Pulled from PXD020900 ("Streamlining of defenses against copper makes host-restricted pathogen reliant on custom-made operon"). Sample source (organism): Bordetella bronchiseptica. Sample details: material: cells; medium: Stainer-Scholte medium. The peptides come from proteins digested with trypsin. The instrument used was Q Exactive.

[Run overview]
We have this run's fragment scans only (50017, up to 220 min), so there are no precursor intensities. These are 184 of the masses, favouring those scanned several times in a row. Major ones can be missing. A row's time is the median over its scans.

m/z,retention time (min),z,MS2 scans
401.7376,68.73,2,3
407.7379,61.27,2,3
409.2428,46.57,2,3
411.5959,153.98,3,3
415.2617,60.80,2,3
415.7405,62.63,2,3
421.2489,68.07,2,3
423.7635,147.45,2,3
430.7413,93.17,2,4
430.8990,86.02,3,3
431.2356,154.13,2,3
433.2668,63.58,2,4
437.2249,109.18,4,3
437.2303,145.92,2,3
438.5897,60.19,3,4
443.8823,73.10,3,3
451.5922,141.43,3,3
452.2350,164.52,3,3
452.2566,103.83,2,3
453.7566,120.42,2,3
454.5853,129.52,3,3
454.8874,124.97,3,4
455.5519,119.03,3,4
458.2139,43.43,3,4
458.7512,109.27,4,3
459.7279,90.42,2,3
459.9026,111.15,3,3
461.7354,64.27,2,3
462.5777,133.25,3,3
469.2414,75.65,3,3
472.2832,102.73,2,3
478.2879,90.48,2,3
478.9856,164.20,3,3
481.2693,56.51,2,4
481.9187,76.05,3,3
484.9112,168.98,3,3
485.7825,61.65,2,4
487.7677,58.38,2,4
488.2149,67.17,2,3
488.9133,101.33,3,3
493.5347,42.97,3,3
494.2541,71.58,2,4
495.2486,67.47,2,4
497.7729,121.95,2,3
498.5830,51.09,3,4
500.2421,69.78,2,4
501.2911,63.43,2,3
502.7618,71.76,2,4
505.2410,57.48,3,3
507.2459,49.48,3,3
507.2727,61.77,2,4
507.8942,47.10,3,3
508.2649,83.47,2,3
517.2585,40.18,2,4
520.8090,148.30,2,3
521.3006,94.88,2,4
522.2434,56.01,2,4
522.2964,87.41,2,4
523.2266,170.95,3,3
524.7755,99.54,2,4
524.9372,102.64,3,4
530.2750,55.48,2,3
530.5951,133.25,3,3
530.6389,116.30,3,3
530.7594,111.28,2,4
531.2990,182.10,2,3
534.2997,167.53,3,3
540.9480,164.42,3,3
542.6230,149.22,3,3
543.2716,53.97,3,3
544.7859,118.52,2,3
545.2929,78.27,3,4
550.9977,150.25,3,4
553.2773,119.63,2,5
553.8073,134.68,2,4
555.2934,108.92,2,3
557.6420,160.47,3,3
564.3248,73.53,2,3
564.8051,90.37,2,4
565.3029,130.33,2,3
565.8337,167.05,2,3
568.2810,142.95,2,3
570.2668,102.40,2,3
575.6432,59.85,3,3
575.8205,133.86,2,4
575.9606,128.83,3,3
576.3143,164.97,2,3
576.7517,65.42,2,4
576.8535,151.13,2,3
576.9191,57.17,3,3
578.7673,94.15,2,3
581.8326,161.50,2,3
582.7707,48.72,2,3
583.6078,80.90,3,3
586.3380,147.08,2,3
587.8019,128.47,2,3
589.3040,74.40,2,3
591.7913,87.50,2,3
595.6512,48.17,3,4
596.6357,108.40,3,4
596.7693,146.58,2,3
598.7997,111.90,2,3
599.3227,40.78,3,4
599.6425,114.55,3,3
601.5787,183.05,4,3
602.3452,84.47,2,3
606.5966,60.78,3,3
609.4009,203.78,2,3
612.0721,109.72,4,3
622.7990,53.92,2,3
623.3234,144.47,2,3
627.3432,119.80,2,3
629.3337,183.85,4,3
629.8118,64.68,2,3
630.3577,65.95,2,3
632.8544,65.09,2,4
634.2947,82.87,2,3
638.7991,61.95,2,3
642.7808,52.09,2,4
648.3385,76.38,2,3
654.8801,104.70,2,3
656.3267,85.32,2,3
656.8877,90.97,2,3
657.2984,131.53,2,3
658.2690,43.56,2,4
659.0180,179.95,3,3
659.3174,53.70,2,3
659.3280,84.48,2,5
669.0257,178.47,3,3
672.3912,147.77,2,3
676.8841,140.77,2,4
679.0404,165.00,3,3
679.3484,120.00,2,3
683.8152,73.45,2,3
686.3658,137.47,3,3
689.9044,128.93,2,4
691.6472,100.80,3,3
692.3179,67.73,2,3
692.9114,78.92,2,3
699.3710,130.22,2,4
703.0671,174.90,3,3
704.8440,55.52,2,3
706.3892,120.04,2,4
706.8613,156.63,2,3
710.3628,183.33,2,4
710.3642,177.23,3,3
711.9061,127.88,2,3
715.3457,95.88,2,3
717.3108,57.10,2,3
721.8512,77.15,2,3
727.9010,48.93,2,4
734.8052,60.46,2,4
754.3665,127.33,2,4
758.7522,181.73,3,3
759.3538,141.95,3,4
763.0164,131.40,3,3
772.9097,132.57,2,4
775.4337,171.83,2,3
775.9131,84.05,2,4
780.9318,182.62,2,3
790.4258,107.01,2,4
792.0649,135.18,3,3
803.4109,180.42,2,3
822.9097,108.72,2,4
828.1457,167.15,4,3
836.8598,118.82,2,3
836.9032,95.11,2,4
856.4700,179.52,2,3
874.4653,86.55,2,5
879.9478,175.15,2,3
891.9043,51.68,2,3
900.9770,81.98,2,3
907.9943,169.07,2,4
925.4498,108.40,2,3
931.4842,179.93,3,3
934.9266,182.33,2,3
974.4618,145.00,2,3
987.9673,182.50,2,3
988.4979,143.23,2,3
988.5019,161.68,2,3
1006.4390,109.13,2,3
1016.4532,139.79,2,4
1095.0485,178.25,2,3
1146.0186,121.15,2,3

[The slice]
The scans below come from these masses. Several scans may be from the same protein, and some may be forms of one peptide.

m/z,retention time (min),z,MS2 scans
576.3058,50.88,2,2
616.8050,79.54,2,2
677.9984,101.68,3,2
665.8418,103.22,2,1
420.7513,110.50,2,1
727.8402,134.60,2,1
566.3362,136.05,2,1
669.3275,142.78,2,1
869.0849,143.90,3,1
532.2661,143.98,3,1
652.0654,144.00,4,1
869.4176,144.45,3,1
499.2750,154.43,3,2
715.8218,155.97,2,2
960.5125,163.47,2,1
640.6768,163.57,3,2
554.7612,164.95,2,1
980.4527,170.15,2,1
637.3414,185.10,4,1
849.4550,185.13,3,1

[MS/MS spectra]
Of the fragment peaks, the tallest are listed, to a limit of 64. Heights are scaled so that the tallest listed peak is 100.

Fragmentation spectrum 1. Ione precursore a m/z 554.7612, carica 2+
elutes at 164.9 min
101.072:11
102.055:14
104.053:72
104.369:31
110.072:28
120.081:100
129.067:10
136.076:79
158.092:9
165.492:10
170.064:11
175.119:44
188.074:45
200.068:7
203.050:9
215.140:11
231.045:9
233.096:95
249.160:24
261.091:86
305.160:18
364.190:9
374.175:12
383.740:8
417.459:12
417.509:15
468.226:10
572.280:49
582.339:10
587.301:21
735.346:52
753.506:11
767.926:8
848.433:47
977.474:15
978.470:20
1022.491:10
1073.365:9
First choice: MELYSYFR (prob. 0.99)
Fragment ions:
101.072:11 "none"
102.055:14 "imm E"
104.053:72 "imm M"
104.369:31 "none"
110.072:28 "none"
120.081:100 "imm F"
129.067:10 "none"
136.076:79 "imm Y"
158.092:9 "y1-NH3"
165.492:10 "none"
170.064:11 "none"
175.119:44 "y1"
188.074:45 "none"
200.068:7 "none"
203.050:9 "none"
215.140:11 "none"
231.045:9 "none"
233.096:95 "a2"
249.160:24 "none"
261.091:86 "b2"
305.160:18 "y2-NH3"
364.190:9 "int(LYS)"
374.175:12 "b3"
383.740:8 "none"
417.459:12 "none"
417.509:15 "none"
468.226:10 "y3-NH3"
572.280:49 "y4"
582.339:10 "none"
587.301:21 "none"
735.346:52 "y5"
753.506:11 "none"
767.926:8 "none"
848.433:47 "y6"
977.474:15 "y7"
978.470:20 "none"
1022.491:10 "none"
1073.365:9 "none"

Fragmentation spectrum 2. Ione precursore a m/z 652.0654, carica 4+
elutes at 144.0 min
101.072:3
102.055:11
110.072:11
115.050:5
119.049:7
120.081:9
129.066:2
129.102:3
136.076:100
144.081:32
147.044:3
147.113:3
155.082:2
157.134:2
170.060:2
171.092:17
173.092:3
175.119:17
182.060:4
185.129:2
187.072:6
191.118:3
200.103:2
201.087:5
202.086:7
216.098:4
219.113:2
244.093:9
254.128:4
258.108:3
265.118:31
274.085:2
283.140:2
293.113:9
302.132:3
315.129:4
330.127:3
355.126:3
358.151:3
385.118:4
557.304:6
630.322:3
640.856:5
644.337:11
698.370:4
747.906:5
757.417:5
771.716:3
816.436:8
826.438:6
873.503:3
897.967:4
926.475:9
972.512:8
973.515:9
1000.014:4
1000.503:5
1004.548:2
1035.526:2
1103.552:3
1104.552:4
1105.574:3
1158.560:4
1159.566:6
First choice: YEGGEAFGYHVDNALRPVPGTAER (prob. 0.99)
Fragment ions:
101.072:3 "none"
102.055:11 "imm E"
110.072:11 "imm H"
115.050:5 "int(GG)"
119.049:7 "none"
120.081:9 "imm F"
129.066:2 "none"
129.102:3 "none"
136.076:100 "imm Y"
144.081:32 "none"
147.044:3 "none"
147.113:3 "none"
155.082:2 "int(PG)"
157.134:2 "int(AL-CO)"
170.060:2 "none"
171.092:17 "none"
173.092:3 "int(TA)"
175.119:17 "y1"
182.060:4 "none"
185.129:2 "int(AL)"
187.072:6 "int(EG)"
191.118:3 "int(AF-CO)"
200.103:2 "none"
201.087:5 "int(EA)"
202.086:7 "none"
216.098:4 "none"
219.113:2 "int(AF)"
244.093:9 "int(EGG)"
254.128:4 "none"
258.108:3 "int(GEA)"
265.118:31 "a2"
274.085:2 "none"
283.140:2 "none"
293.113:9 "b2"
302.132:3 "int(TAE)"
315.129:4 "int(GGEA)"
330.127:3 "none"
355.126:3 "none"
358.151:3 "int(GYH)"
385.118:4 "none"
557.304:6 "none"
630.322:3 "y6"
640.856:5 "y12(2+)"
644.337:11 "none"
698.370:4 "y13(2+)"
747.906:5 "y14(2+)"
757.417:5 "none"
771.716:3 "y22(3+)"
816.436:8 "y15(2+)"
826.438:6 "y8"
873.503:3 "none"
897.967:4 "y16(2+)"
926.475:9 "y17(2+)"
972.512:8 "none"
973.515:9 "none"
1000.014:4 "y18(2+)"
1000.503:5 "none"
1004.548:2 "none"
1035.526:2 "y19(2+)"
1103.552:3 "none"
1104.552:4 "none"
1105.574:3 "none"
1158.560:4 "none"
1159.566:6 "none"

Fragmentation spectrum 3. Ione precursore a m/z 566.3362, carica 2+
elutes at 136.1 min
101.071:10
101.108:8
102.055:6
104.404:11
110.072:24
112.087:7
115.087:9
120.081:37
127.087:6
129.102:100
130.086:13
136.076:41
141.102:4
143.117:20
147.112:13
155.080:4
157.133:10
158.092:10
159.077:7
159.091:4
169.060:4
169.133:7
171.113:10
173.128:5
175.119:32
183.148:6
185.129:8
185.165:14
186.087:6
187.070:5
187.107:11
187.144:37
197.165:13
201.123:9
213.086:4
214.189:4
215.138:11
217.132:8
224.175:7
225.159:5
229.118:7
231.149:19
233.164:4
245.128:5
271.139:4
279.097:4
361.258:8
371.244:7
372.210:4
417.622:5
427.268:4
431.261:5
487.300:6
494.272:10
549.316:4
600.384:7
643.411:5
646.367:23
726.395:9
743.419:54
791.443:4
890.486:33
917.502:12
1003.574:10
First choice: KIFPPLFNR (prob. 0.99)
Fragment ions:
101.071:10 "none"
101.108:8 "a1"
102.055:6 "none"
104.404:11 "none"
110.072:24 "none"
112.087:7 "imm R-NH3"
115.087:9 "none"
120.081:37 "imm F"
127.087:6 "none"
129.102:100 "none"
130.086:13 "none"
136.076:41 "none"
141.102:4 "none"
143.117:20 "none"
147.112:13 "none"
155.080:4 "none"
157.133:10 "none"
158.092:10 "y1-NH3"
159.077:7 "none"
159.091:4 "none"
169.060:4 "none"
169.133:7 "none"
171.113:10 "none"
173.128:5 "none"
175.119:32 "y1"
183.148:6 "none"
185.129:8 "none"
185.165:14 "none"
186.087:6 "none"
187.070:5 "none"
187.107:11 "none"
187.144:37 "none"
197.165:13 "none"
201.123:9 "none"
213.086:4 "none"
214.189:4 "a2"
215.138:11 "none"
217.132:8 "none"
224.175:7 "b2-H2O"
225.159:5 "b2-NH3"
229.118:7 "none"
231.149:19 "none"
233.164:4 "none"
245.128:5 "none"
271.139:4 "none"
279.097:4 "none"
361.258:8 "a3"
371.244:7 "b3-H2O"
372.210:4 "y6(2+)"
417.622:5 "none"
427.268:4 "none"
431.261:5 "none"
487.300:6 "none"
494.272:10 "none"
549.316:4 "y4"
600.384:7 "none"
643.411:5 "none"
646.367:23 "y5"
726.395:9 "y6-NH3"
743.419:54 "y6"
791.443:4 "none"
890.486:33 "y7"
917.502:12 "none"
1003.574:10 "y8"

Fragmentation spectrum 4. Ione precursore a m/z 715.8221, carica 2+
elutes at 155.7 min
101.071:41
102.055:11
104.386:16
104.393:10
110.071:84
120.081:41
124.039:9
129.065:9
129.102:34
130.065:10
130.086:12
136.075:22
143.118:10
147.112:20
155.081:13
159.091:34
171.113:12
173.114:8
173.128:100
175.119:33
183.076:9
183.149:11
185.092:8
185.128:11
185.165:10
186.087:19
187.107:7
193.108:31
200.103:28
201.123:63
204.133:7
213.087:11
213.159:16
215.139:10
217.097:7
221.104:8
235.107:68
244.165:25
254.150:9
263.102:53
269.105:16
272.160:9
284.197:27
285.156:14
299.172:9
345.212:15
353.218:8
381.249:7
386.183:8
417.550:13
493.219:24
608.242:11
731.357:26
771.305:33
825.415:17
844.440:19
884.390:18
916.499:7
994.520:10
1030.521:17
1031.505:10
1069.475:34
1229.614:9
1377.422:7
First choice: DFVGQIYDTGC(+57.02)R (prob. 0.99)
Fragment ions:
101.071:41 "imm Q"
102.055:11 "none"
104.386:16 "none"
104.393:10 "none"
110.071:84 "none"
120.081:41 "imm F"
124.039:9 "none"
129.065:9 "none"
129.102:34 "none"
130.065:10 "none"
130.086:12 "none"
136.075:22 "imm Y"
143.118:10 "none"
147.112:20 "none"
155.081:13 "none"
159.091:34 "none"
171.113:12 "none"
173.114:8 "none"
173.128:100 "none"
175.119:33 "y1"
183.076:9 "none"
183.149:11 "none"
185.092:8 "none"
185.128:11 "none"
185.165:10 "none"
186.087:19 "none"
187.107:7 "none"
193.108:31 "none"
200.103:28 "none"
201.123:63 "none"
204.133:7 "none"
213.087:11 "none"
213.159:16 "none"
215.139:10 "none"
217.097:7 "none"
221.104:8 "none"
235.107:68 "a2"
244.165:25 "none"
254.150:9 "none"
263.102:53 "b2"
269.105:16 "none"
272.160:9 "none"
284.197:27 "none"
285.156:14 "int(VGQ)"
299.172:9 "int(GQI)"
345.212:15 "none"
353.218:8 "none"
381.249:7 "none"
386.183:8 "none"
417.550:13 "none"
493.219:24 "y4"
608.242:11 "y5"
731.357:26 "none"
771.305:33 "y6"
825.415:17 "none"
844.440:19 "none"
884.390:18 "y7"
916.499:7 "none"
994.520:10 "none"
1030.521:17 "none"
1031.505:10 "none"
1069.475:34 "y9"
1229.614:9 "none"
1377.422:7 "none"
Likely interfering peptide: TVAQWIEEQTPK (2+, m/z 715.37): y1 147.11, b2 201.12, y2 244.17, b3 272.16, y3 345.21, y6 731.36, y7 844.44, y8 1030.52, y10 1229.61

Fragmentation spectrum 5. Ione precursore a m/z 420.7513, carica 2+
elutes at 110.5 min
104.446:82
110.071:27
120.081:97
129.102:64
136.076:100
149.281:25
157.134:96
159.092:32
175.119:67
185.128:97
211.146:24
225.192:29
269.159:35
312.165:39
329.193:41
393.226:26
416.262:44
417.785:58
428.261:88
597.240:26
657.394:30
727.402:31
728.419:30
First choice: IALDVPGR (prob. 0.90)
Fragment ions:
104.446:82 "none"
110.071:27 "none"
120.081:97 "none"
129.102:64 "none"
136.076:100 "none"
149.281:25 "none"
157.134:96 "a2"
159.092:32 "none"
175.119:67 "y1"
185.128:97 "b2"
211.146:24 "none"
225.192:29 "none"
269.159:35 "none"
312.165:39 "y3-NH3"
329.193:41 "y3"
393.226:26 "none"
416.262:44 "none"
417.785:58 "none"
428.261:88 "y4"
597.240:26 "none"
657.394:30 "none"
727.402:31 "y7"
728.419:30 "none"

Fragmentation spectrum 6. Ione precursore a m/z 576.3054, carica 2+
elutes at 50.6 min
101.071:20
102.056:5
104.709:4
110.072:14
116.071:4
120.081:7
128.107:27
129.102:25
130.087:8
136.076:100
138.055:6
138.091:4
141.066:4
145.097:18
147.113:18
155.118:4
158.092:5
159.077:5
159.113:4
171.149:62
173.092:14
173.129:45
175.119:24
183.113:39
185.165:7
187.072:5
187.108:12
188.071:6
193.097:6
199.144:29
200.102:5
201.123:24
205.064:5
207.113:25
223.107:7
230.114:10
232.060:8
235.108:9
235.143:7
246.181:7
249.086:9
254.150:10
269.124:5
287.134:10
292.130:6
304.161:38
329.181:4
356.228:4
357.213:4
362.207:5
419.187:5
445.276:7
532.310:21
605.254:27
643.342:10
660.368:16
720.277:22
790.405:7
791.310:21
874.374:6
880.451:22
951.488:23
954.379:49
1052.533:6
First choice: VTAGYQSAQVK (prob. 0.99)
Fragment ions:
101.071:20 "imm Q"
102.056:5 "none"
104.709:4 "none"
110.072:14 "none"
116.071:4 "none"
120.081:7 "none"
128.107:27 "none"
129.102:25 "y1-H2O"
130.087:8 "y1-NH3"
136.076:100 "imm Y"
138.055:6 "none"
138.091:4 "none"
141.066:4 "none"
145.097:18 "none"
147.113:18 "y1"
155.118:4 "none"
158.092:5 "none"
159.077:5 "none"
159.113:4 "none"
171.149:62 "none"
173.092:14 "none"
173.129:45 "a2"
175.119:24 "none"
183.113:39 "b2-H2O"
185.165:7 "none"
187.072:5 "none"
187.108:12 "none"
188.071:6 "none"
193.097:6 "none"
199.144:29 "none"
200.102:5 "none"
201.123:24 "b2"
205.064:5 "none"
207.113:25 "none"
223.107:7 "none"
230.114:10 "int(TAG)"
232.060:8 "none"
235.108:9 "none"
235.143:7 "none"
246.181:7 "y2"
249.086:9 "none"
254.150:10 "b3-H2O"
269.124:5 "int(QSA-H2O)"
287.134:10 "int(QSA)"
292.130:6 "int(AGY)"
304.161:38 "none"
329.181:4 "b4"
356.228:4 "y3-H2O"
357.213:4 "y3-NH3"
362.207:5 "none"
419.187:5 "none"
445.276:7 "y4"
532.310:21 "y5"
605.254:27 "none"
643.342:10 "y6-NH3"
660.368:16 "y6"
720.277:22 "none"
790.405:7 "none"
791.310:21 "none"
874.374:6 "none"
880.451:22 "y8"
951.488:23 "y9"
954.379:49 "none"
1052.533:6 "y10"
Likely interfering peptide: VVYADGEDER (2+, m/z 576.76): y1 175.12, b2 199.14, y2 304.16, b3 362.21, y3 419.19, y5 605.25, y6 720.28, y7 791.31, y8 954.38

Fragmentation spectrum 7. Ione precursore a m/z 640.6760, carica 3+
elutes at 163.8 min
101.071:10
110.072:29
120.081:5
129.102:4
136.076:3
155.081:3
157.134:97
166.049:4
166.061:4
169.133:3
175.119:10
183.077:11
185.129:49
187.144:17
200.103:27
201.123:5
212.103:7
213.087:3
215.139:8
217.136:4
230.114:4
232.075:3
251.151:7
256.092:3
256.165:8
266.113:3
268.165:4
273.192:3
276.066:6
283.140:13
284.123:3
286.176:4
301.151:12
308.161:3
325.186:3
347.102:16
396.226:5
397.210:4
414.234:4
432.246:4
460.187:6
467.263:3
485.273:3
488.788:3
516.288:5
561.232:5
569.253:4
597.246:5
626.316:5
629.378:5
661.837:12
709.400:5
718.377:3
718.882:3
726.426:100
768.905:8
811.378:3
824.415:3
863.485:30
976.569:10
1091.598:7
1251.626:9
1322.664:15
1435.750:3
First choice: AIAQTIAC(+57.02)DIHPLNNLR (prob. 0.99)
Fragment ions:
101.071:10 "imm Q"
110.072:29 "imm H"
120.081:5 "none"
129.102:4 "none"
136.076:3 "none"
155.081:3 "none"
157.134:97 "a2"
166.049:4 "none"
166.061:4 "none"
169.133:3 "none"
175.119:10 "y1"
183.077:11 "none"
185.129:49 "b2"
187.144:17 "int(TI-CO)"
200.103:27 "int(AQ)"
201.123:5 "none"
212.103:7 "int(QT-H2O)"
213.087:3 "none"
215.139:8 "int(TI)"
217.136:4 "none"
230.114:4 "int(QT)"
232.075:3 "int(AC(+57.02))"
251.151:7 "int(IH)"
256.092:3 "none"
256.165:8 "b3"
266.113:3 "none"
268.165:4 "int(TIA-H2O)"
273.192:3 "none"
276.066:6 "int(C(+57.02)D)"
283.140:13 "int(AQT-H2O)"
284.123:3 "none"
286.176:4 "int(TIA)"
301.151:12 "int(AQT)"
308.161:3 "none"
325.186:3 "int(PLN)"
347.102:16 "int(AC(+57.02)D)"
396.226:5 "none"
397.210:4 "none"
414.234:4 "int(IAQT)"
432.246:4 "y7(2+)"
460.187:6 "int(IAC(+57.02)D)"
467.263:3 "b5-H2O"
485.273:3 "b5"
488.788:3 "y8(2+)"
516.288:5 "y4"
561.232:5 "none"
569.253:4 "none"
597.246:5 "none"
626.316:5 "y10(2+)"
629.378:5 "y5"
661.837:12 "y11(2+)"
709.400:5 "y6-NH3"
718.377:3 "y12(2+)"
718.882:3 "y12(2+) M+1"
726.426:100 "y6"
768.905:8 "y13(2+)"
811.378:3 "none"
824.415:3 "y14-NH3(2+)"
863.485:30 "y7"
976.569:10 "y8"
1091.598:7 "y9"
1251.626:9 "y10"
1322.664:15 "y11"
1435.750:3 "y12"

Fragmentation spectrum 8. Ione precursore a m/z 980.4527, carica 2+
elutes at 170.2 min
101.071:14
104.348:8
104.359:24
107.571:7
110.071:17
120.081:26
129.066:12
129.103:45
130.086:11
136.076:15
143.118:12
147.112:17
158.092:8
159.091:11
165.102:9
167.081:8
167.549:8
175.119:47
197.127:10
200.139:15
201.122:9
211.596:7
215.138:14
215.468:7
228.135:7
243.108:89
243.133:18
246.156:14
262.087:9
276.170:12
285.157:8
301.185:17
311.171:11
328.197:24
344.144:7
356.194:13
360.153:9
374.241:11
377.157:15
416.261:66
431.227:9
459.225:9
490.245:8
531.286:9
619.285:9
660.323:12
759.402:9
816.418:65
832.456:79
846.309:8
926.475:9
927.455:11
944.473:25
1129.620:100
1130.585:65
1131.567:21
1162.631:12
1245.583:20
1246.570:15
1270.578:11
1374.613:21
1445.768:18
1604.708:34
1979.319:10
First choice: AGNITEEDWQGVEDGIAR (prob. 0.99)
Fragment ions:
101.071:14 "a2"
104.348:8 "none"
104.359:24 "none"
107.571:7 "none"
110.071:17 "none"
120.081:26 "none"
129.066:12 "b2"
129.103:45 "none"
130.086:11 "none"
136.076:15 "none"
143.118:12 "none"
147.112:17 "none"
158.092:8 "y1-NH3"
159.091:11 "imm W"
165.102:9 "none"
167.081:8 "none"
167.549:8 "none"
175.119:47 "y1"
197.127:10 "none"
200.139:15 "none"
201.122:9 "none"
211.596:7 "none"
215.138:14 "none"
215.468:7 "none"
228.135:7 "none"
243.108:89 "b3"
243.133:18 "none"
246.156:14 "y2"
262.087:9 "none"
276.170:12 "none"
285.157:8 "int(GNI)"
301.185:17 "none"
311.171:11 "none"
328.197:24 "a4"
344.144:7 "int(VED)"
356.194:13 "b4"
360.153:9 "none"
374.241:11 "none"
377.157:15 "none"
416.261:66 "y4"
431.227:9 "none"
459.225:9 "none"
490.245:8 "none"
531.286:9 "y5"
619.285:9 "none"
660.323:12 "y6"
759.402:9 "y7"
816.418:65 "y8"
832.456:79 "none"
846.309:8 "none"
926.475:9 "y9-H2O"
927.455:11 "y9-NH3"
944.473:25 "y9"
1129.620:100 "none"
1130.585:65 "none"
1131.567:21 "none"
1162.631:12 "none"
1245.583:20 "y11"
1246.570:15 "none"
1270.578:11 "none"
1374.613:21 "y12"
1445.768:18 "none"
1604.708:34 "y14"
1979.319:10 "none"

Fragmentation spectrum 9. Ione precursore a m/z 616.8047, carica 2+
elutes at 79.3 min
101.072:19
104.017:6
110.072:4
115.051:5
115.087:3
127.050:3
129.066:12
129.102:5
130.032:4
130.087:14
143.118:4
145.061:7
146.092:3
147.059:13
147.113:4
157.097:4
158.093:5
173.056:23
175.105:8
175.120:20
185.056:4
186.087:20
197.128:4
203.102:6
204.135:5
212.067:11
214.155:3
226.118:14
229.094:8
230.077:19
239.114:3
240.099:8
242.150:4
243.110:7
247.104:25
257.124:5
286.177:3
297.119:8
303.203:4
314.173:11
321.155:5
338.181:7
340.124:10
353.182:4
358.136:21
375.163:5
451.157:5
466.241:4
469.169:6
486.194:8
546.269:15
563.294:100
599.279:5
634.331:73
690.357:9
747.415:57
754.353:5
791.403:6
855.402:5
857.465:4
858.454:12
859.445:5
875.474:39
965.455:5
First choice: DGGQQLAPQYR (prob. 0.99)
Fragment ions:
101.072:19 "imm Q"
104.017:6 "none"
110.072:4 "none"
115.051:5 "int(GG)"
115.087:3 "none"
127.050:3 "none"
129.066:12 "none"
129.102:5 "none"
130.032:4 "none"
130.087:14 "none"
143.118:4 "none"
145.061:7 "a2"
146.092:3 "none"
147.059:13 "none"
147.113:4 "none"
157.097:4 "none"
158.093:5 "y1-NH3"
173.056:23 "b2"
175.105:8 "none"
175.120:20 "y1"
185.056:4 "none"
186.087:20 "int(GQ)"
197.128:4 "none"
203.102:6 "none"
204.135:5 "none"
212.067:11 "b3-H2O"
214.155:3 "int(QL-CO)"
226.118:14 "int(PQ)"
229.094:8 "none"
230.077:19 "b3"
239.114:3 "none"
240.099:8 "none"
242.150:4 "int(QL)"
243.110:7 "int(GGQ)"
247.104:25 "none"
257.124:5 "int(QQ)"
286.177:3 "none"
297.119:8 "none"
303.203:4 "none"
314.173:11 "none"
321.155:5 "y2-NH3"
338.181:7 "y2"
340.124:10 "b4-H2O"
353.182:4 "none"
358.136:21 "b4"
375.163:5 "none"
451.157:5 "none"
466.241:4 "y3"
469.169:6 "b5-NH3"
486.194:8 "b5"
546.269:15 "y4-NH3"
563.294:100 "y4"
599.279:5 "b6"
634.331:73 "y5"
690.357:9 "none"
747.415:57 "y6"
754.353:5 "none"
791.403:6 "none"
855.402:5 "none"
857.465:4 "none"
858.454:12 "y7-NH3"
859.445:5 "none"
875.474:39 "y7"
965.455:5 "none"

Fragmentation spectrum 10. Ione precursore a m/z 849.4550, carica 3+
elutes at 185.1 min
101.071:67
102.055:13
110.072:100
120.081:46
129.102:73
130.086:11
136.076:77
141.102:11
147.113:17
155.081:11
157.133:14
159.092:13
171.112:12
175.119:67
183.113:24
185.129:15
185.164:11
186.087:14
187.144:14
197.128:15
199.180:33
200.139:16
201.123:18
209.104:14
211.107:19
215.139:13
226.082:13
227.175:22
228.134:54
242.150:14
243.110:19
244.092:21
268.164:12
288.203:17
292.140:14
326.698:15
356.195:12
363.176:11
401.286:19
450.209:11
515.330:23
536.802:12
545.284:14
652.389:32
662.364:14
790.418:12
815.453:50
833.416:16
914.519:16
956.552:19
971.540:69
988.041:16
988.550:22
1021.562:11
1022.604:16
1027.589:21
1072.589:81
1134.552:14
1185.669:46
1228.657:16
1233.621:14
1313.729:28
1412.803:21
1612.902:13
First choice: LNQDTPGHASIVQLTGVYHNLLR (prob. 0.99)
Fragment ions:
101.071:67 "imm Q"
102.055:13 "none"
110.072:100 "imm H"
120.081:46 "none"
129.102:73 "none"
130.086:11 "none"
136.076:77 "imm Y"
141.102:11 "none"
147.113:17 "none"
155.081:11 "int(PG)"
157.133:14 "none"
159.092:13 "none"
171.112:12 "none"
175.119:67 "y1"
183.113:24 "int(SI-H2O)"
185.129:15 "none"
185.164:11 "none"
186.087:14 "none"
187.144:14 "int(LT-CO)"
197.128:15 "int(LT-H2O)"
199.180:33 "int(LL-CO)"
200.139:16 "a2"
201.123:18 "int(SI)"
209.104:14 "int(HA)"
211.107:19 "b2-NH3"
215.139:13 "int(LT)"
226.082:13 "none"
227.175:22 "int(LL)"
228.134:54 "b2"
242.150:14 "int(QL)"
243.110:19 "int(NQ)"
244.092:21 "int(QD)"
268.164:12 "none"
288.203:17 "y2"
292.140:14 "int(PGH)"
326.698:15 "y5(2+)"
356.195:12 "b3"
363.176:11 "int(PGHA)"
401.286:19 "y3"
450.209:11 "int(PGHAS)"
515.330:23 "y4"
536.802:12 "y9(2+)"
545.284:14 "none"
652.389:32 "y5"
662.364:14 "none"
790.418:12 "none"
815.453:50 "y6"
833.416:16 "none"
914.519:16 "y7"
956.552:19 "none"
971.540:69 "y8"
988.041:16 "y18(2+)"
988.550:22 "y18(2+) M+1"
1021.562:11 "none"
1022.604:16 "none"
1027.589:21 "none"
1072.589:81 "y9"
1134.552:14 "b11"
1185.669:46 "y10"
1228.657:16 "none"
1233.621:14 "b12"
1313.729:28 "y11"
1412.803:21 "y12"
1612.902:13 "y14"

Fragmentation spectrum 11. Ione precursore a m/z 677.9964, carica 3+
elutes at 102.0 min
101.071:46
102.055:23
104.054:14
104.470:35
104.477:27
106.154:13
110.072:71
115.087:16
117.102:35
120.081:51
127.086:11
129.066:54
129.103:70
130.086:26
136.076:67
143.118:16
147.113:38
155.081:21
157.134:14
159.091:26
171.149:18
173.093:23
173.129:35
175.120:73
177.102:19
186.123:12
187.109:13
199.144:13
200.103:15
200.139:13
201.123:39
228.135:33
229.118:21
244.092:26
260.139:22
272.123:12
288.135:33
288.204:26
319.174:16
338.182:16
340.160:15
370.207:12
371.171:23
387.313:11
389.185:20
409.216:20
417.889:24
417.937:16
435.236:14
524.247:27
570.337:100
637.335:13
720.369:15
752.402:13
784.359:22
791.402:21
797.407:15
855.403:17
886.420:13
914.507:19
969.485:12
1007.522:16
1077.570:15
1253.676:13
First choice: no reliable match

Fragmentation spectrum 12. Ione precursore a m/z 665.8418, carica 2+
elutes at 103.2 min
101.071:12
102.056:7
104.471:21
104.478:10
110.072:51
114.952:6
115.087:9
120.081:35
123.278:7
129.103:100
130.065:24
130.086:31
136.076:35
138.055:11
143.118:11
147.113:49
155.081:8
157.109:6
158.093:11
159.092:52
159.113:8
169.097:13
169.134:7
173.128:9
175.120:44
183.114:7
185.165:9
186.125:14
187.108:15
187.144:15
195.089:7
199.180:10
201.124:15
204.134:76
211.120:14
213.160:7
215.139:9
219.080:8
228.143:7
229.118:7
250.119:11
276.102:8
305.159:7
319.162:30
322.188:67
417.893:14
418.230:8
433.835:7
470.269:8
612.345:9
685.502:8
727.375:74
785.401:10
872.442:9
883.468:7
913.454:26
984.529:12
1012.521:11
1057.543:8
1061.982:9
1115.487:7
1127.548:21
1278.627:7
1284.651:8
First choice: ARLEAADWVDGK (prob. 0.99)
Fragment ions:
101.071:12 "none"
102.056:7 "imm E"
104.471:21 "none"
104.478:10 "none"
110.072:51 "none"
114.952:6 "none"
115.087:9 "none"
120.081:35 "none"
123.278:7 "none"
129.103:100 "y1-H2O"
130.065:24 "none"
130.086:31 "y1-NH3"
136.076:35 "none"
138.055:11 "none"
143.118:11 "none"
147.113:49 "y1"
155.081:8 "none"
157.109:6 "none"
158.093:11 "none"
159.092:52 "imm W"
159.113:8 "none"
169.097:13 "none"
169.134:7 "none"
173.128:9 "none"
175.120:44 "none"
183.114:7 "none"
185.165:9 "none"
186.125:14 "y2-H2O"
187.108:15 "y2-NH3"
187.144:15 "none"
195.089:7 "none"
199.180:10 "none"
201.124:15 "none"
204.134:76 "y2"
211.120:14 "b2-NH3"
213.160:7 "none"
215.139:9 "none"
219.080:8 "none"
228.143:7 "b2"
229.118:7 "none"
250.119:11 "none"
276.102:8 "none"
305.159:7 "none"
319.162:30 "y3"
322.188:67 "none"
417.893:14 "none"
418.230:8 "y4"
433.835:7 "none"
470.269:8 "b4"
612.345:9 "b6"
685.502:8 "none"
727.375:74 "b7"
785.401:10 "none"
872.442:9 "none"
883.468:7 "none"
913.454:26 "b8"
984.529:12 "a9"
1012.521:11 "b9"
1057.543:8 "none"
1061.982:9 "none"
1115.487:7 "none"
1127.548:21 "b10"
1278.627:7 "none"
1284.651:8 "none"

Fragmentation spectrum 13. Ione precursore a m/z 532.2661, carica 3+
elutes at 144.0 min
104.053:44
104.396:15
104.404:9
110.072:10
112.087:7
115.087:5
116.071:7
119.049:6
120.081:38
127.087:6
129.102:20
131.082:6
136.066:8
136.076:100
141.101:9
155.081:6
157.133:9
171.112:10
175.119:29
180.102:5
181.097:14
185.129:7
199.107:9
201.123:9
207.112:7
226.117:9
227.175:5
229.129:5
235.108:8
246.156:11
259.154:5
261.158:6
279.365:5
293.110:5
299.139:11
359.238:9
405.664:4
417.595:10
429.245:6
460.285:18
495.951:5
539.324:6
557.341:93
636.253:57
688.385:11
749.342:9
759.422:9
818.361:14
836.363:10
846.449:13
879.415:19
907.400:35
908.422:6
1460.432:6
First choice: RFGC(+57.02)DLSAMPTLAR (prob. 0.99)
Fragment ions:
104.053:44 "imm M"
104.396:15 "none"
104.404:9 "none"
110.072:10 "none"
112.087:7 "imm R-NH3"
115.087:5 "none"
116.071:7 "none"
119.049:6 "none"
120.081:38 "imm F"
127.087:6 "none"
129.102:20 "none"
131.082:6 "none"
136.066:8 "none"
136.076:100 "none"
141.101:9 "none"
155.081:6 "none"
157.133:9 "int(LA-CO)"
171.112:10 "int(PT-CO)"
175.119:29 "y1"
180.102:5 "none"
181.097:14 "int(PT-H2O)"
185.129:7 "int(LA)"
199.107:9 "int(PT)"
201.123:9 "int(LS)"
207.112:7 "none"
226.117:9 "none"
227.175:5 "none"
229.129:5 "y2-NH3"
235.108:8 "none"
246.156:11 "y2"
259.154:5 "none"
261.158:6 "none"
279.365:5 "none"
293.110:5 "none"
299.139:11 "none"
359.238:9 "y3"
405.664:4 "none"
417.595:10 "none"
429.245:6 "none"
460.285:18 "y4"
495.951:5 "none"
539.324:6 "y5-H2O"
557.341:93 "y5"
636.253:57 "b5"
688.385:11 "y6"
749.342:9 "b6"
759.422:9 "y7"
818.361:14 "b7-H2O"
836.363:10 "b7"
846.449:13 "y8"
879.415:19 "a8"
907.400:35 "b8"
908.422:6 "none"
1460.432:6 "none"

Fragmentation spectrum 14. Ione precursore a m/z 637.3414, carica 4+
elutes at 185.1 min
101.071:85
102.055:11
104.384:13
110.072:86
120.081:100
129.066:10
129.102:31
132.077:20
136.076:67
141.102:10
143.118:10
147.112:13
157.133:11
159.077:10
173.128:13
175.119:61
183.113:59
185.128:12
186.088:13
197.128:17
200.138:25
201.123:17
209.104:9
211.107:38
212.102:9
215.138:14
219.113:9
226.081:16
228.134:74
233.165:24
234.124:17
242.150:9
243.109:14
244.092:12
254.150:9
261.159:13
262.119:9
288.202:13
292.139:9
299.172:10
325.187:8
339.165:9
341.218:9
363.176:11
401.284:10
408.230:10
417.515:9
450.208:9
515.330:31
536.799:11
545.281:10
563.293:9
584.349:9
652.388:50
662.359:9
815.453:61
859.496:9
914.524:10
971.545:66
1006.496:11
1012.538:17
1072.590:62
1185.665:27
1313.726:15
The same neutral mass as scan 10, in a different charge state and at about the same time. Shared peaks include that scan's y5, y6, y7, y8, y9, y9(2+), y10 and y11.
First choice: LNQDTPGHASIVQLTGVYHNLLR (prob. 0.99)
Fragment ions:
101.071:85 "imm Q"
102.055:11 "none"
104.384:13 "none"
110.072:86 "imm H"
120.081:100 "none"
129.066:10 "none"
129.102:31 "none"
132.077:20 "none"
136.076:67 "imm Y"
141.102:10 "none"
143.118:10 "none"
147.112:13 "none"
157.133:11 "none"
159.077:10 "int(AS)"
173.128:13 "int(SI-CO)"
175.119:61 "y1"
183.113:59 "int(SI-H2O)"
185.128:12 "none"
186.088:13 "none"
197.128:17 "int(LT-H2O)"
200.138:25 "a2"
201.123:17 "int(SI)"
209.104:9 "int(HA)"
211.107:38 "b2-NH3"
212.102:9 "none"
215.138:14 "int(LT)"
219.113:9 "none"
226.081:16 "none"
228.134:74 "b2"
233.165:24 "none"
234.124:17 "none"
242.150:9 "int(QL)"
243.109:14 "int(NQ)"
244.092:12 "int(QD)"
254.150:9 "none"
261.159:13 "none"
262.119:9 "none"
288.202:13 "y2"
292.139:9 "int(PGH)"
299.172:10 "none"
325.187:8 "none"
339.165:9 "b3-NH3"
341.218:9 "int(IVQ)"
363.176:11 "int(PGHA)"
401.284:10 "y3"
408.230:10 "y6(2+)"
417.515:9 "none"
450.208:9 "int(PGHAS)"
515.330:31 "y4"
536.799:11 "y9(2+)"
545.281:10 "none"
563.293:9 "int(PGHASI)"
584.349:9 "none"
652.388:50 "y5"
662.359:9 "none"
815.453:61 "y6"
859.496:9 "none"
914.524:10 "y7"
971.545:66 "y8"
1006.496:11 "none"
1012.538:17 "none"
1072.590:62 "y9"
1185.665:27 "y10"
1313.726:15 "y11"

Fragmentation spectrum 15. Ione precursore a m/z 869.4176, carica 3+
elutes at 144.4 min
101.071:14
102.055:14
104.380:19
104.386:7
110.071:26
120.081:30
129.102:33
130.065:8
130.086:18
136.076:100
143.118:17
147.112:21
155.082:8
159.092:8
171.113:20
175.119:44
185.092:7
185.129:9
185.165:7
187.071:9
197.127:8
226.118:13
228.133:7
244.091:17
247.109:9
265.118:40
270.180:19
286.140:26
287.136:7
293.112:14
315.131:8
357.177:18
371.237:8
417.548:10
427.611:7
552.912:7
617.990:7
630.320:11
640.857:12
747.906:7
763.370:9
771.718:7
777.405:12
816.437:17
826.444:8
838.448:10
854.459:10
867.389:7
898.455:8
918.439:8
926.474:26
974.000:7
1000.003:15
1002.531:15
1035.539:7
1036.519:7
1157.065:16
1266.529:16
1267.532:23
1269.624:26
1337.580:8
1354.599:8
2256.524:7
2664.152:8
First choice: YEGGEAFGYHVDNALRPVPGTAER picked at isotope +1 (prob. 0.90)
Fragment ions:
101.071:14 "none"
102.055:14 "imm E"
104.380:19 "none"
104.386:7 "none"
110.071:26 "imm H"
120.081:30 "imm F"
129.102:33 "none"
130.065:8 "none"
130.086:18 "none"
136.076:100 "imm Y"
143.118:17 "none"
147.112:21 "none"
155.082:8 "none"
159.092:8 "none"
171.113:20 "none"
175.119:44 "y1"
185.092:7 "none"
185.129:9 "none"
185.165:7 "none"
187.071:9 "none"
197.127:8 "none"
226.118:13 "none"
228.133:7 "none"
244.091:17 "int(EGG)"
247.109:9 "none"
265.118:40 "a2"
270.180:19 "none"
286.140:26 "none"
287.136:7 "y2-NH3"
293.112:14 "b2"
315.131:8 "int(GGEA)"
357.177:18 "none"
371.237:8 "none"
417.548:10 "none"
427.611:7 "none"
552.912:7 "none"
617.990:7 "none"
630.320:11 "y6"
640.857:12 "y12(2+)"
747.906:7 "y14(2+)"
763.370:9 "none"
771.718:7 "y22(3+)"
777.405:12 "none"
816.437:17 "y15(2+)"
826.444:8 "y8"
838.448:10 "none"
854.459:10 "none"
867.389:7 "none"
898.455:8 "none"
918.439:8 "none"
926.474:26 "y17(2+)"
974.000:7 "none"
1000.003:15 "y18(2+)"
1002.531:15 "none"
1035.539:7 "y19(2+)"
1036.519:7 "none"
1157.065:16 "y22(2+)"
1266.529:16 "none"
1267.532:23 "none"
1269.624:26 "none"
1337.580:8 "none"
1354.599:8 "none"
2256.524:7 "none"
2664.152:8 "none"

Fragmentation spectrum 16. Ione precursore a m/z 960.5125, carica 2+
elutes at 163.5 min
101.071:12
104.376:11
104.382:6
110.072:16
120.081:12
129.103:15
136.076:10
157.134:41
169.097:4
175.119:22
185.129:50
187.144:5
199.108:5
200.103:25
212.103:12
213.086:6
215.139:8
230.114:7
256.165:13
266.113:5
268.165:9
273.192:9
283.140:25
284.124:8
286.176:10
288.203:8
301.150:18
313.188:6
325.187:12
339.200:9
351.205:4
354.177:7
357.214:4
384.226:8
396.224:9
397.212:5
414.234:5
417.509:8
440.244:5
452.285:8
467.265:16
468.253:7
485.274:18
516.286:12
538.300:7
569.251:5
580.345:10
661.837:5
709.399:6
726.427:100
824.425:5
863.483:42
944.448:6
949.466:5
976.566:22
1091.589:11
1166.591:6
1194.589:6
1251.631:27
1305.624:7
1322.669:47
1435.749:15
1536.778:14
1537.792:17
Same neutral mass as scan 7, in a different charge state and at about the same time. Recurring here: that scan's y6, y7, y8, y9, y10, y11, y11(2+) and y12.
First choice: AIAQTIAC(+57.02)DIHPLNNLR (prob. 0.99)
Fragment ions:
101.071:12 "imm Q"
104.376:11 "none"
104.382:6 "none"
110.072:16 "imm H"
120.081:12 "none"
129.103:15 "none"
136.076:10 "none"
157.134:41 "a2"
169.097:4 "none"
175.119:22 "y1"
185.129:50 "b2"
187.144:5 "int(TI-CO)"
199.108:5 "none"
200.103:25 "int(AQ)"
212.103:12 "int(QT-H2O)"
213.086:6 "none"
215.139:8 "int(TI)"
230.114:7 "int(QT)"
256.165:13 "b3"
266.113:5 "none"
268.165:9 "int(TIA-H2O)"
273.192:9 "none"
283.140:25 "int(AQT-H2O)"
284.124:8 "none"
286.176:10 "int(TIA)"
288.203:8 "y2"
301.150:18 "int(AQT)"
313.188:6 "int(IAQ)"
325.187:12 "int(PLN)"
339.200:9 "none"
351.205:4 "none"
354.177:7 "none"
357.214:4 "none"
384.226:8 "b4"
396.224:9 "none"
397.212:5 "none"
414.234:5 "int(IAQT)"
417.509:8 "none"
440.244:5 "none"
452.285:8 "none"
467.265:16 "b5-H2O"
468.253:7 "b5-NH3"
485.274:18 "b5"
516.286:12 "y4"
538.300:7 "none"
569.251:5 "none"
580.345:10 "b6-H2O"
661.837:5 "y11(2+)"
709.399:6 "y6-NH3"
726.427:100 "y6"
824.425:5 "y14-NH3(2+)"
863.483:42 "y7"
944.448:6 "b9"
949.466:5 "none"
976.566:22 "y8"
1091.589:11 "y9"
1166.591:6 "a11"
1194.589:6 "b11"
1251.631:27 "y10"
1305.624:7 "y11-NH3"
1322.669:47 "y11"
1435.749:15 "y12"
1536.778:14 "y13"
1537.792:17 "y13 M+1"

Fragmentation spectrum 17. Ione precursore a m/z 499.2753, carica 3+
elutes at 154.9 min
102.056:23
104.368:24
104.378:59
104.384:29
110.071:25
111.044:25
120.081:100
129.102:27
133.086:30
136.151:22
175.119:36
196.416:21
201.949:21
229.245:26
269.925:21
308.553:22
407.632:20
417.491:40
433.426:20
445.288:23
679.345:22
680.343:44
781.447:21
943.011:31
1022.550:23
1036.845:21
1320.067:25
First choice: unidentified

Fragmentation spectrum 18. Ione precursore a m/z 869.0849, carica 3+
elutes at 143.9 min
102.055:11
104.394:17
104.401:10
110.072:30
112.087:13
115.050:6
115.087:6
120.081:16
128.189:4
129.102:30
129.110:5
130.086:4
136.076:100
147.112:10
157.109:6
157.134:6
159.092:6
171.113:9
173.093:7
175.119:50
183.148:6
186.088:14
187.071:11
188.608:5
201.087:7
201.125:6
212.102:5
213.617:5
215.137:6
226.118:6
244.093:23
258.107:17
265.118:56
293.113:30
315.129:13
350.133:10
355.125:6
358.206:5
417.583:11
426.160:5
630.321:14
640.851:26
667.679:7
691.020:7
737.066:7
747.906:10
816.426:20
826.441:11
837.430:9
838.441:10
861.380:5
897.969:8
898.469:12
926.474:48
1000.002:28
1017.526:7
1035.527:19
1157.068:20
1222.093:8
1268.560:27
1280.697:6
Same neutral mass as scan 2, in a different charge state and at about the same time. Shared peaks include that scan's y8, y12(2+), y14(2+), y15(2+), y16(2+), y17(2+), y18(2+) and y19(2+).
First choice: YEGGEAFGYHVDNALRPVPGTAER (prob. 0.99)
Fragment ions:
102.055:11 "imm E"
104.394:17 "none"
104.401:10 "none"
110.072:30 "imm H"
112.087:13 "imm R-NH3"
115.050:6 "int(GG)"
115.087:6 "none"
120.081:16 "imm F"
128.189:4 "none"
129.102:30 "none"
129.110:5 "none"
130.086:4 "none"
136.076:100 "imm Y"
147.112:10 "none"
157.109:6 "y1-H2O"
157.134:6 "none"
159.092:6 "none"
171.113:9 "none"
173.093:7 "int(TA)"
175.119:50 "y1"
183.148:6 "none"
186.088:14 "int(NA)"
187.071:11 "int(EG)"
188.608:5 "none"
201.087:7 "int(EA)"
201.125:6 "none"
212.102:5 "none"
213.617:5 "none"
215.137:6 "none"
226.118:6 "none"
244.093:23 "int(EGG)"
258.107:17 "int(GEA)"
265.118:56 "a2"
293.113:30 "b2"
315.129:13 "int(GGEA)"
350.133:10 "b3"
355.125:6 "none"
358.206:5 "none"
417.583:11 "none"
426.160:5 "none"
630.321:14 "y6"
640.851:26 "y12(2+)"
667.679:7 "none"
691.020:7 "none"
737.066:7 "none"
747.906:10 "y14(2+)"
816.426:20 "y15(2+)"
826.441:11 "y8"
837.430:9 "none"
838.441:10 "none"
861.380:5 "none"
897.969:8 "y16(2+)"
898.469:12 "y16(2+) M+1"
926.474:48 "y17(2+)"
1000.002:28 "y18(2+)"
1017.526:7 "none"
1035.527:19 "y19(2+)"
1157.068:20 "y22(2+)"
1222.093:8 "none"
1268.560:27 "none"
1280.697:6 "y12"

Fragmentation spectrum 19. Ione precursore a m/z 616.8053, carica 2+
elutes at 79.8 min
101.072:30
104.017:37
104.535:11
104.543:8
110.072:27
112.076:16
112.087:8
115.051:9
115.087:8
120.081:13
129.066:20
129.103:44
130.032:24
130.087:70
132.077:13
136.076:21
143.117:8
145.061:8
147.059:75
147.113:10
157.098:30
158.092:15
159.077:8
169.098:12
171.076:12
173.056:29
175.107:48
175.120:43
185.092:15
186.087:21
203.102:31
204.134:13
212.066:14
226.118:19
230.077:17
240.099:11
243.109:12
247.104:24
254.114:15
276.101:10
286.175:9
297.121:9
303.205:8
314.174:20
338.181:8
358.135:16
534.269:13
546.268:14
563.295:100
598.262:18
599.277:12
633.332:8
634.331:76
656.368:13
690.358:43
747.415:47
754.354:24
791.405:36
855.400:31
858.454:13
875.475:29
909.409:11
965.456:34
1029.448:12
The same precursor as scan 9. Shared peaks include that scan's b4, b6, y1, y2, y4, y5, y6 and y7.
First choice: DGGQQLAPQYR (prob. 0.99)
Fragment ions:
101.072:30 "imm Q"
104.017:37 "none"
104.535:11 "none"
104.543:8 "none"
110.072:27 "none"
112.076:16 "none"
112.087:8 "imm R-NH3"
115.051:9 "none"
115.087:8 "none"
120.081:13 "none"
129.066:20 "none"
129.103:44 "none"
130.032:24 "none"
130.087:70 "none"
132.077:13 "none"
136.076:21 "imm Y"
143.117:8 "none"
145.061:8 "a2"
147.059:75 "none"
147.113:10 "none"
157.098:30 "none"
158.092:15 "y1-NH3"
159.077:8 "none"
169.098:12 "none"
171.076:12 "none"
173.056:29 "b2"
175.107:48 "none"
175.120:43 "y1"
185.092:15 "none"
186.087:21 "none"
203.102:31 "none"
204.134:13 "none"
212.066:14 "b3-H2O"
226.118:19 "none"
230.077:17 "b3"
240.099:11 "none"
243.109:12 "int(GGQ)"
247.104:24 "none"
254.114:15 "none"
276.101:10 "none"
286.175:9 "none"
297.121:9 "none"
303.205:8 "none"
314.174:20 "none"
338.181:8 "y2"
358.135:16 "b4"
534.269:13 "none"
546.268:14 "y4-NH3"
563.295:100 "y4"
598.262:18 "none"
599.277:12 "b6"
633.332:8 "none"
634.331:76 "y5"
656.368:13 "none"
690.358:43 "none"
747.415:47 "y6"
754.354:24 "none"
791.405:36 "none"
855.400:31 "none"
858.454:13 "y7-NH3"
875.475:29 "y7"
909.409:11 "none"
965.456:34 "none"
1029.448:12 "none"

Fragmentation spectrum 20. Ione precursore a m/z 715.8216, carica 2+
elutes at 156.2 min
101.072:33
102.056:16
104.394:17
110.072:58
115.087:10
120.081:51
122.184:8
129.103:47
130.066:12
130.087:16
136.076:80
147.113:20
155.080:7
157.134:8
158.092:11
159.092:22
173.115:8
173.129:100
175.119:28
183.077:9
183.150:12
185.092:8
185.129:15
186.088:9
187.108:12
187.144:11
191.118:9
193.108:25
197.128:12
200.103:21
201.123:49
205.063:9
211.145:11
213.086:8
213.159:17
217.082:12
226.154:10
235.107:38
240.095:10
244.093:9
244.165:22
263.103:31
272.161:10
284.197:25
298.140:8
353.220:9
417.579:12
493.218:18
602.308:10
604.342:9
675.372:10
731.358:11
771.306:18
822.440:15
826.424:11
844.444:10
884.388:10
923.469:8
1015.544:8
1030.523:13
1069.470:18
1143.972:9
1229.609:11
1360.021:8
Same precursor as scan 4. Recurring here: scan 4's b2, y1, y4, y6, y7 and y9.
First choice: DFVGQIYDTGC(+57.02)R (prob. 0.99)
Fragment ions:
101.072:33 "imm Q"
102.056:16 "none"
104.394:17 "none"
110.072:58 "none"
115.087:10 "none"
120.081:51 "imm F"
122.184:8 "none"
129.103:47 "none"
130.066:12 "none"
130.087:16 "none"
136.076:80 "imm Y"
147.113:20 "none"
155.080:7 "none"
157.134:8 "none"
158.092:11 "y1-NH3"
159.092:22 "none"
173.115:8 "none"
173.129:100 "none"
175.119:28 "y1"
183.077:9 "none"
183.150:12 "none"
185.092:8 "none"
185.129:15 "none"
186.088:9 "none"
187.108:12 "none"
187.144:11 "none"
191.118:9 "none"
193.108:25 "none"
197.128:12 "none"
200.103:21 "none"
201.123:49 "none"
205.063:9 "none"
211.145:11 "none"
213.086:8 "none"
213.159:17 "none"
217.082:12 "none"
226.154:10 "none"
235.107:38 "a2"
240.095:10 "none"
244.093:9 "none"
244.165:22 "none"
263.103:31 "b2"
272.161:10 "none"
284.197:25 "none"
298.140:8 "none"
353.220:9 "none"
417.579:12 "none"
493.218:18 "y4"
602.308:10 "none"
604.342:9 "none"
675.372:10 "none"
731.358:11 "none"
771.306:18 "y6"
822.440:15 "none"
826.424:11 "none"
844.444:10 "none"
884.388:10 "y7"
923.469:8 "none"
1015.544:8 "none"
1030.523:13 "none"
1069.470:18 "y9"
1143.972:9 "none"
1229.609:11 "none"
1360.021:8 "none"
Likely interfering peptide: TVAQWIEEQTPK (2+, m/z 715.37): y1 147.11, b2 201.12, y2 244.17, b3 272.16, y5 602.31, y6 731.36, y7 844.44, y8 1030.52, y10 1229.61

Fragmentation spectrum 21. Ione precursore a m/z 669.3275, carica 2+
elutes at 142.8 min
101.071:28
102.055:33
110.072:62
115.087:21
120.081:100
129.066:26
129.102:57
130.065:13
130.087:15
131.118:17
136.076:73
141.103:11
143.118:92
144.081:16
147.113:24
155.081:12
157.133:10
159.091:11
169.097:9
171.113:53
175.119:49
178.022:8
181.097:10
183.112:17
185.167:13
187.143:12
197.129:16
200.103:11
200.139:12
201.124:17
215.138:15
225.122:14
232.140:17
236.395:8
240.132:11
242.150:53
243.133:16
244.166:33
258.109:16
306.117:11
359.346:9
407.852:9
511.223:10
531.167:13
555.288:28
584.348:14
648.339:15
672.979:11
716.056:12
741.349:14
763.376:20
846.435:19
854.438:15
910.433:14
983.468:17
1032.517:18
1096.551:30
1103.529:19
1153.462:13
First choice: AVAGEFDGVM(+15.99)LGR (prob. 0.99)
Fragment ions:
101.071:28 "none"
102.055:33 "imm E"
110.072:62 "none"
115.087:21 "none"
120.081:100 "imm F"
129.066:26 "none"
129.102:57 "none"
130.065:13 "none"
130.087:15 "none"
131.118:17 "none"
136.076:73 "none"
141.103:11 "none"
143.118:92 "a2"
144.081:16 "none"
147.113:24 "none"
155.081:12 "none"
157.133:10 "none"
159.091:11 "none"
169.097:9 "none"
171.113:53 "b2"
175.119:49 "y1"
178.022:8 "none"
181.097:10 "none"
183.112:17 "none"
185.167:13 "none"
187.143:12 "none"
197.129:16 "none"
200.103:11 "none"
200.139:12 "none"
201.124:17 "none"
215.138:15 "none"
225.122:14 "none"
232.140:17 "y2"
236.395:8 "none"
240.132:11 "none"
242.150:53 "b3"
243.133:16 "none"
244.166:33 "none"
258.109:16 "int(AGE)"
306.117:11 "none"
359.346:9 "none"
407.852:9 "none"
511.223:10 "none"
531.167:13 "none"
555.288:28 "none"
584.348:14 "y6-CH4SO"
648.339:15 "none"
672.979:11 "none"
716.056:12 "none"
741.349:14 "none"
763.376:20 "y7"
846.435:19 "none"
854.438:15 "none"
910.433:14 "none"
983.468:17 "none"
1032.517:18 "y10-CH4SO"
1096.551:30 "none"
1103.529:19 "none"
1153.462:13 "none"

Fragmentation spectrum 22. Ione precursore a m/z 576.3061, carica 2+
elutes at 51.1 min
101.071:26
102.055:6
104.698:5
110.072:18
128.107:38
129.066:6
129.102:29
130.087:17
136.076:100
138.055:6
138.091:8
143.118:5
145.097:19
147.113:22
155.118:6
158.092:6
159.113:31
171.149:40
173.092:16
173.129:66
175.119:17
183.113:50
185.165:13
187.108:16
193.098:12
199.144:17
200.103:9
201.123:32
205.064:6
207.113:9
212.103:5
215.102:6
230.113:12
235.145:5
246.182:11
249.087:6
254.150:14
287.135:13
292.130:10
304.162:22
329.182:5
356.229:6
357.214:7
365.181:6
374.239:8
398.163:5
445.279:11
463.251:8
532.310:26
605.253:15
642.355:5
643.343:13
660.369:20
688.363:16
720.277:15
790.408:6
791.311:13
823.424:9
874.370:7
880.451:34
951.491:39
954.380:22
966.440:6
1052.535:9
The same precursor as scan 6. Recurring here: that scan's y1, y2, y4, y5, y6, y8, y9 and y10.
First choice: VTAGYQSAQVK (prob. 0.99)
Fragment ions:
101.071:26 "imm Q"
102.055:6 "none"
104.698:5 "none"
110.072:18 "none"
128.107:38 "none"
129.066:6 "int(AG)"
129.102:29 "y1-H2O"
130.087:17 "y1-NH3"
136.076:100 "imm Y"
138.055:6 "none"
138.091:8 "none"
143.118:5 "none"
145.097:19 "int(TA-CO)"
147.113:22 "y1"
155.118:6 "none"
158.092:6 "none"
159.113:31 "none"
171.149:40 "none"
173.092:16 "int(TA)"
173.129:66 "a2"
175.119:17 "none"
183.113:50 "b2-H2O"
185.165:13 "none"
187.108:16 "none"
193.098:12 "none"
199.144:17 "none"
200.103:9 "int(AQ)"
201.123:32 "b2"
205.064:6 "none"
207.113:9 "none"
212.103:5 "int(TAG-H2O)"
215.102:6 "none"
230.113:12 "int(TAG)"
235.145:5 "none"
246.182:11 "y2"
249.087:6 "none"
254.150:14 "b3-H2O"
287.135:13 "int(QSA)"
292.130:10 "int(YQ)"
304.162:22 "none"
329.182:5 "b4"
356.229:6 "y3-H2O"
357.214:7 "y3-NH3"
365.181:6 "none"
374.239:8 "y3"
398.163:5 "none"
445.279:11 "y4"
463.251:8 "none"
532.310:26 "y5"
605.253:15 "none"
642.355:5 "y6-H2O"
643.343:13 "y6-NH3"
660.369:20 "y6"
688.363:16 "none"
720.277:15 "none"
790.408:6 "none"
791.311:13 "none"
823.424:9 "y7"
874.370:7 "none"
880.451:34 "y8"
951.491:39 "y9"
954.380:22 "none"
966.440:6 "none"
1052.535:9 "y10"

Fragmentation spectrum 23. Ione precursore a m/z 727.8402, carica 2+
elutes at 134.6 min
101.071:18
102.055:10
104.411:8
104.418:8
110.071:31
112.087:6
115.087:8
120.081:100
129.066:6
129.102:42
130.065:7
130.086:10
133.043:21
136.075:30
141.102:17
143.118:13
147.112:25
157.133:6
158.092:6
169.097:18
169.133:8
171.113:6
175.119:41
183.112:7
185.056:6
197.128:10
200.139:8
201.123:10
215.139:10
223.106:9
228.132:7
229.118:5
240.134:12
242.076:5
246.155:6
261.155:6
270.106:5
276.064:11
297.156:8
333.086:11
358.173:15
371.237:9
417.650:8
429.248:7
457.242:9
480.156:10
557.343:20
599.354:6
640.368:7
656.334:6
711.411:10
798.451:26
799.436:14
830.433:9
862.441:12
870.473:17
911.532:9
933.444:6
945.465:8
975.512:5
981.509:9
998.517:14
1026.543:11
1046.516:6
Compared with scan 13, the neutral mass is about 140.11 Da lighter. The peaks in common include scan 13's y1, y2 and y5.
First choice: FGC(+57.02)DLSAM(+15.99)PTLAR (prob. 0.90)
Fragment ions:
101.071:18 "none"
102.055:10 "none"
104.411:8 "none"
104.418:8 "none"
110.071:31 "none"
112.087:6 "imm R-NH3"
115.087:8 "none"
120.081:100 "imm F"
129.066:6 "none"
129.102:42 "none"
130.065:7 "none"
130.086:10 "none"
133.043:21 "imm C(cam)"
136.075:30 "none"
141.102:17 "none"
143.118:13 "none"
147.112:25 "none"
157.133:6 "none"
158.092:6 "y1-NH3"
169.097:18 "none"
169.133:8 "none"
171.113:6 "none"
175.119:41 "y1"
183.112:7 "none"
185.056:6 "none"
197.128:10 "none"
200.139:8 "none"
201.123:10 "none"
215.139:10 "none"
223.106:9 "none"
228.132:7 "none"
229.118:5 "none"
240.134:12 "none"
242.076:5 "none"
246.155:6 "y2"
261.155:6 "none"
270.106:5 "none"
276.064:11 "none"
297.156:8 "none"
333.086:11 "int(GC(+57.02)D)"
358.173:15 "none"
371.237:9 "none"
417.650:8 "none"
429.248:7 "none"
457.242:9 "none"
480.156:10 "b4"
557.343:20 "y5"
599.354:6 "none"
640.368:7 "none"
656.334:6 "none"
711.411:10 "y7-CH4SO"
798.451:26 "y8-CH4SO"
799.436:14 "none"
830.433:9 "none"
862.441:12 "y8"
870.473:17 "none"
911.532:9 "y9-CH4SO"
933.444:6 "none"
945.465:8 "none"
975.512:5 "y9"
981.509:9 "none"
998.517:14 "none"
1026.543:11 "none"
1046.516:6 "none"

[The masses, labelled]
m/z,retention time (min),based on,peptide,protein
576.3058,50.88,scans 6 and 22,VTAGYQSAQVK,BB1978
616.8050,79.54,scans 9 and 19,DGGQQLAPQYR,Glutathione-S-transferase (A0A0H3LP91)
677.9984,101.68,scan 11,not assigned,-
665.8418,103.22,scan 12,ARLEAADWVDGK,BB1978
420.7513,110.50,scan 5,IALDVPGR,Dihydroxy-acid dehydratase (A0ABR4RDR6)
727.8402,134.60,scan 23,FGC(+57.02)DLSAM(+15.99)PTLAR,Glutathione-S-transferase (A0A0H3LP91)
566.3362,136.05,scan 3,KIFPPLFNR,BB1978
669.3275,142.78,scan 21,AVAGEFDGVM(+15.99)LGR,dusA
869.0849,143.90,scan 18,YEGGEAFGYHVDNALRPVPGTAER,BB1978
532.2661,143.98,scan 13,RFGC(+57.02)DLSAMPTLAR,Glutathione-S-transferase (A0A0H3LP91)
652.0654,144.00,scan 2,YEGGEAFGYHVDNALRPVPGTAER,BB1978
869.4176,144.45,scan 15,YEGGEAFGYHVDNALRPVPGTAER picked at isotope +1,BB1978
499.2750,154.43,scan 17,not assigned,-
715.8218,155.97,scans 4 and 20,DFVGQIYDTGC(+57.02)R,dusA
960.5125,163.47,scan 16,AIAQTIAC(+57.02)DIHPLNNLR,Glutathione-S-transferase (A0A0H3LP91)
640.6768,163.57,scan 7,AIAQTIAC(+57.02)DIHPLNNLR,Glutathione-S-transferase (A0A0H3LP91)
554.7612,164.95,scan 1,MELYSYFR,Glutathione-S-transferase (A0A0H3LP91)
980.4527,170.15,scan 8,AGNITEEDWQGVEDGIAR,Dihydroxy-acid dehydratase (A0ABR4RDR6)
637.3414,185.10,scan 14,LNQDTPGHASIVQLTGVYHNLLR,BB1978
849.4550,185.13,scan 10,LNQDTPGHASIVQLTGVYHNLLR,BB1978

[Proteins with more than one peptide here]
- Scans 1, 7, 9, 13, 16, 19 and 23: 5 peptides of Glutathione-S-transferase (BB3255, A0A0H3LP91). These scans cover residues 1-8, 36-46, 96-112 and 178-191 of its 214 residues.
- Scans 2, 3, 6, 10, 12, 14, 15, 18 and 22: 5 peptides of PKHD-type hydroxylase BB1978 (BB1978, P0A3X3). These scans cover residues 19-41, 78-110 and 199-221 of its 226 residues.
- Scans 4, 20 and 21: 2 peptides of tRNA-dihydrouridine(20/20a) synthase (dusA, A0ABR4RCK3). These scans cover residues 150-161 and 217-229 of its 337 residues.
- Scans 5 and 8: 2 peptides of Dihydroxy-acid dehydratase (L490_1794, A0ABR4RDR6). These scans cover residues 180-197 and 510-517 of its 581 residues.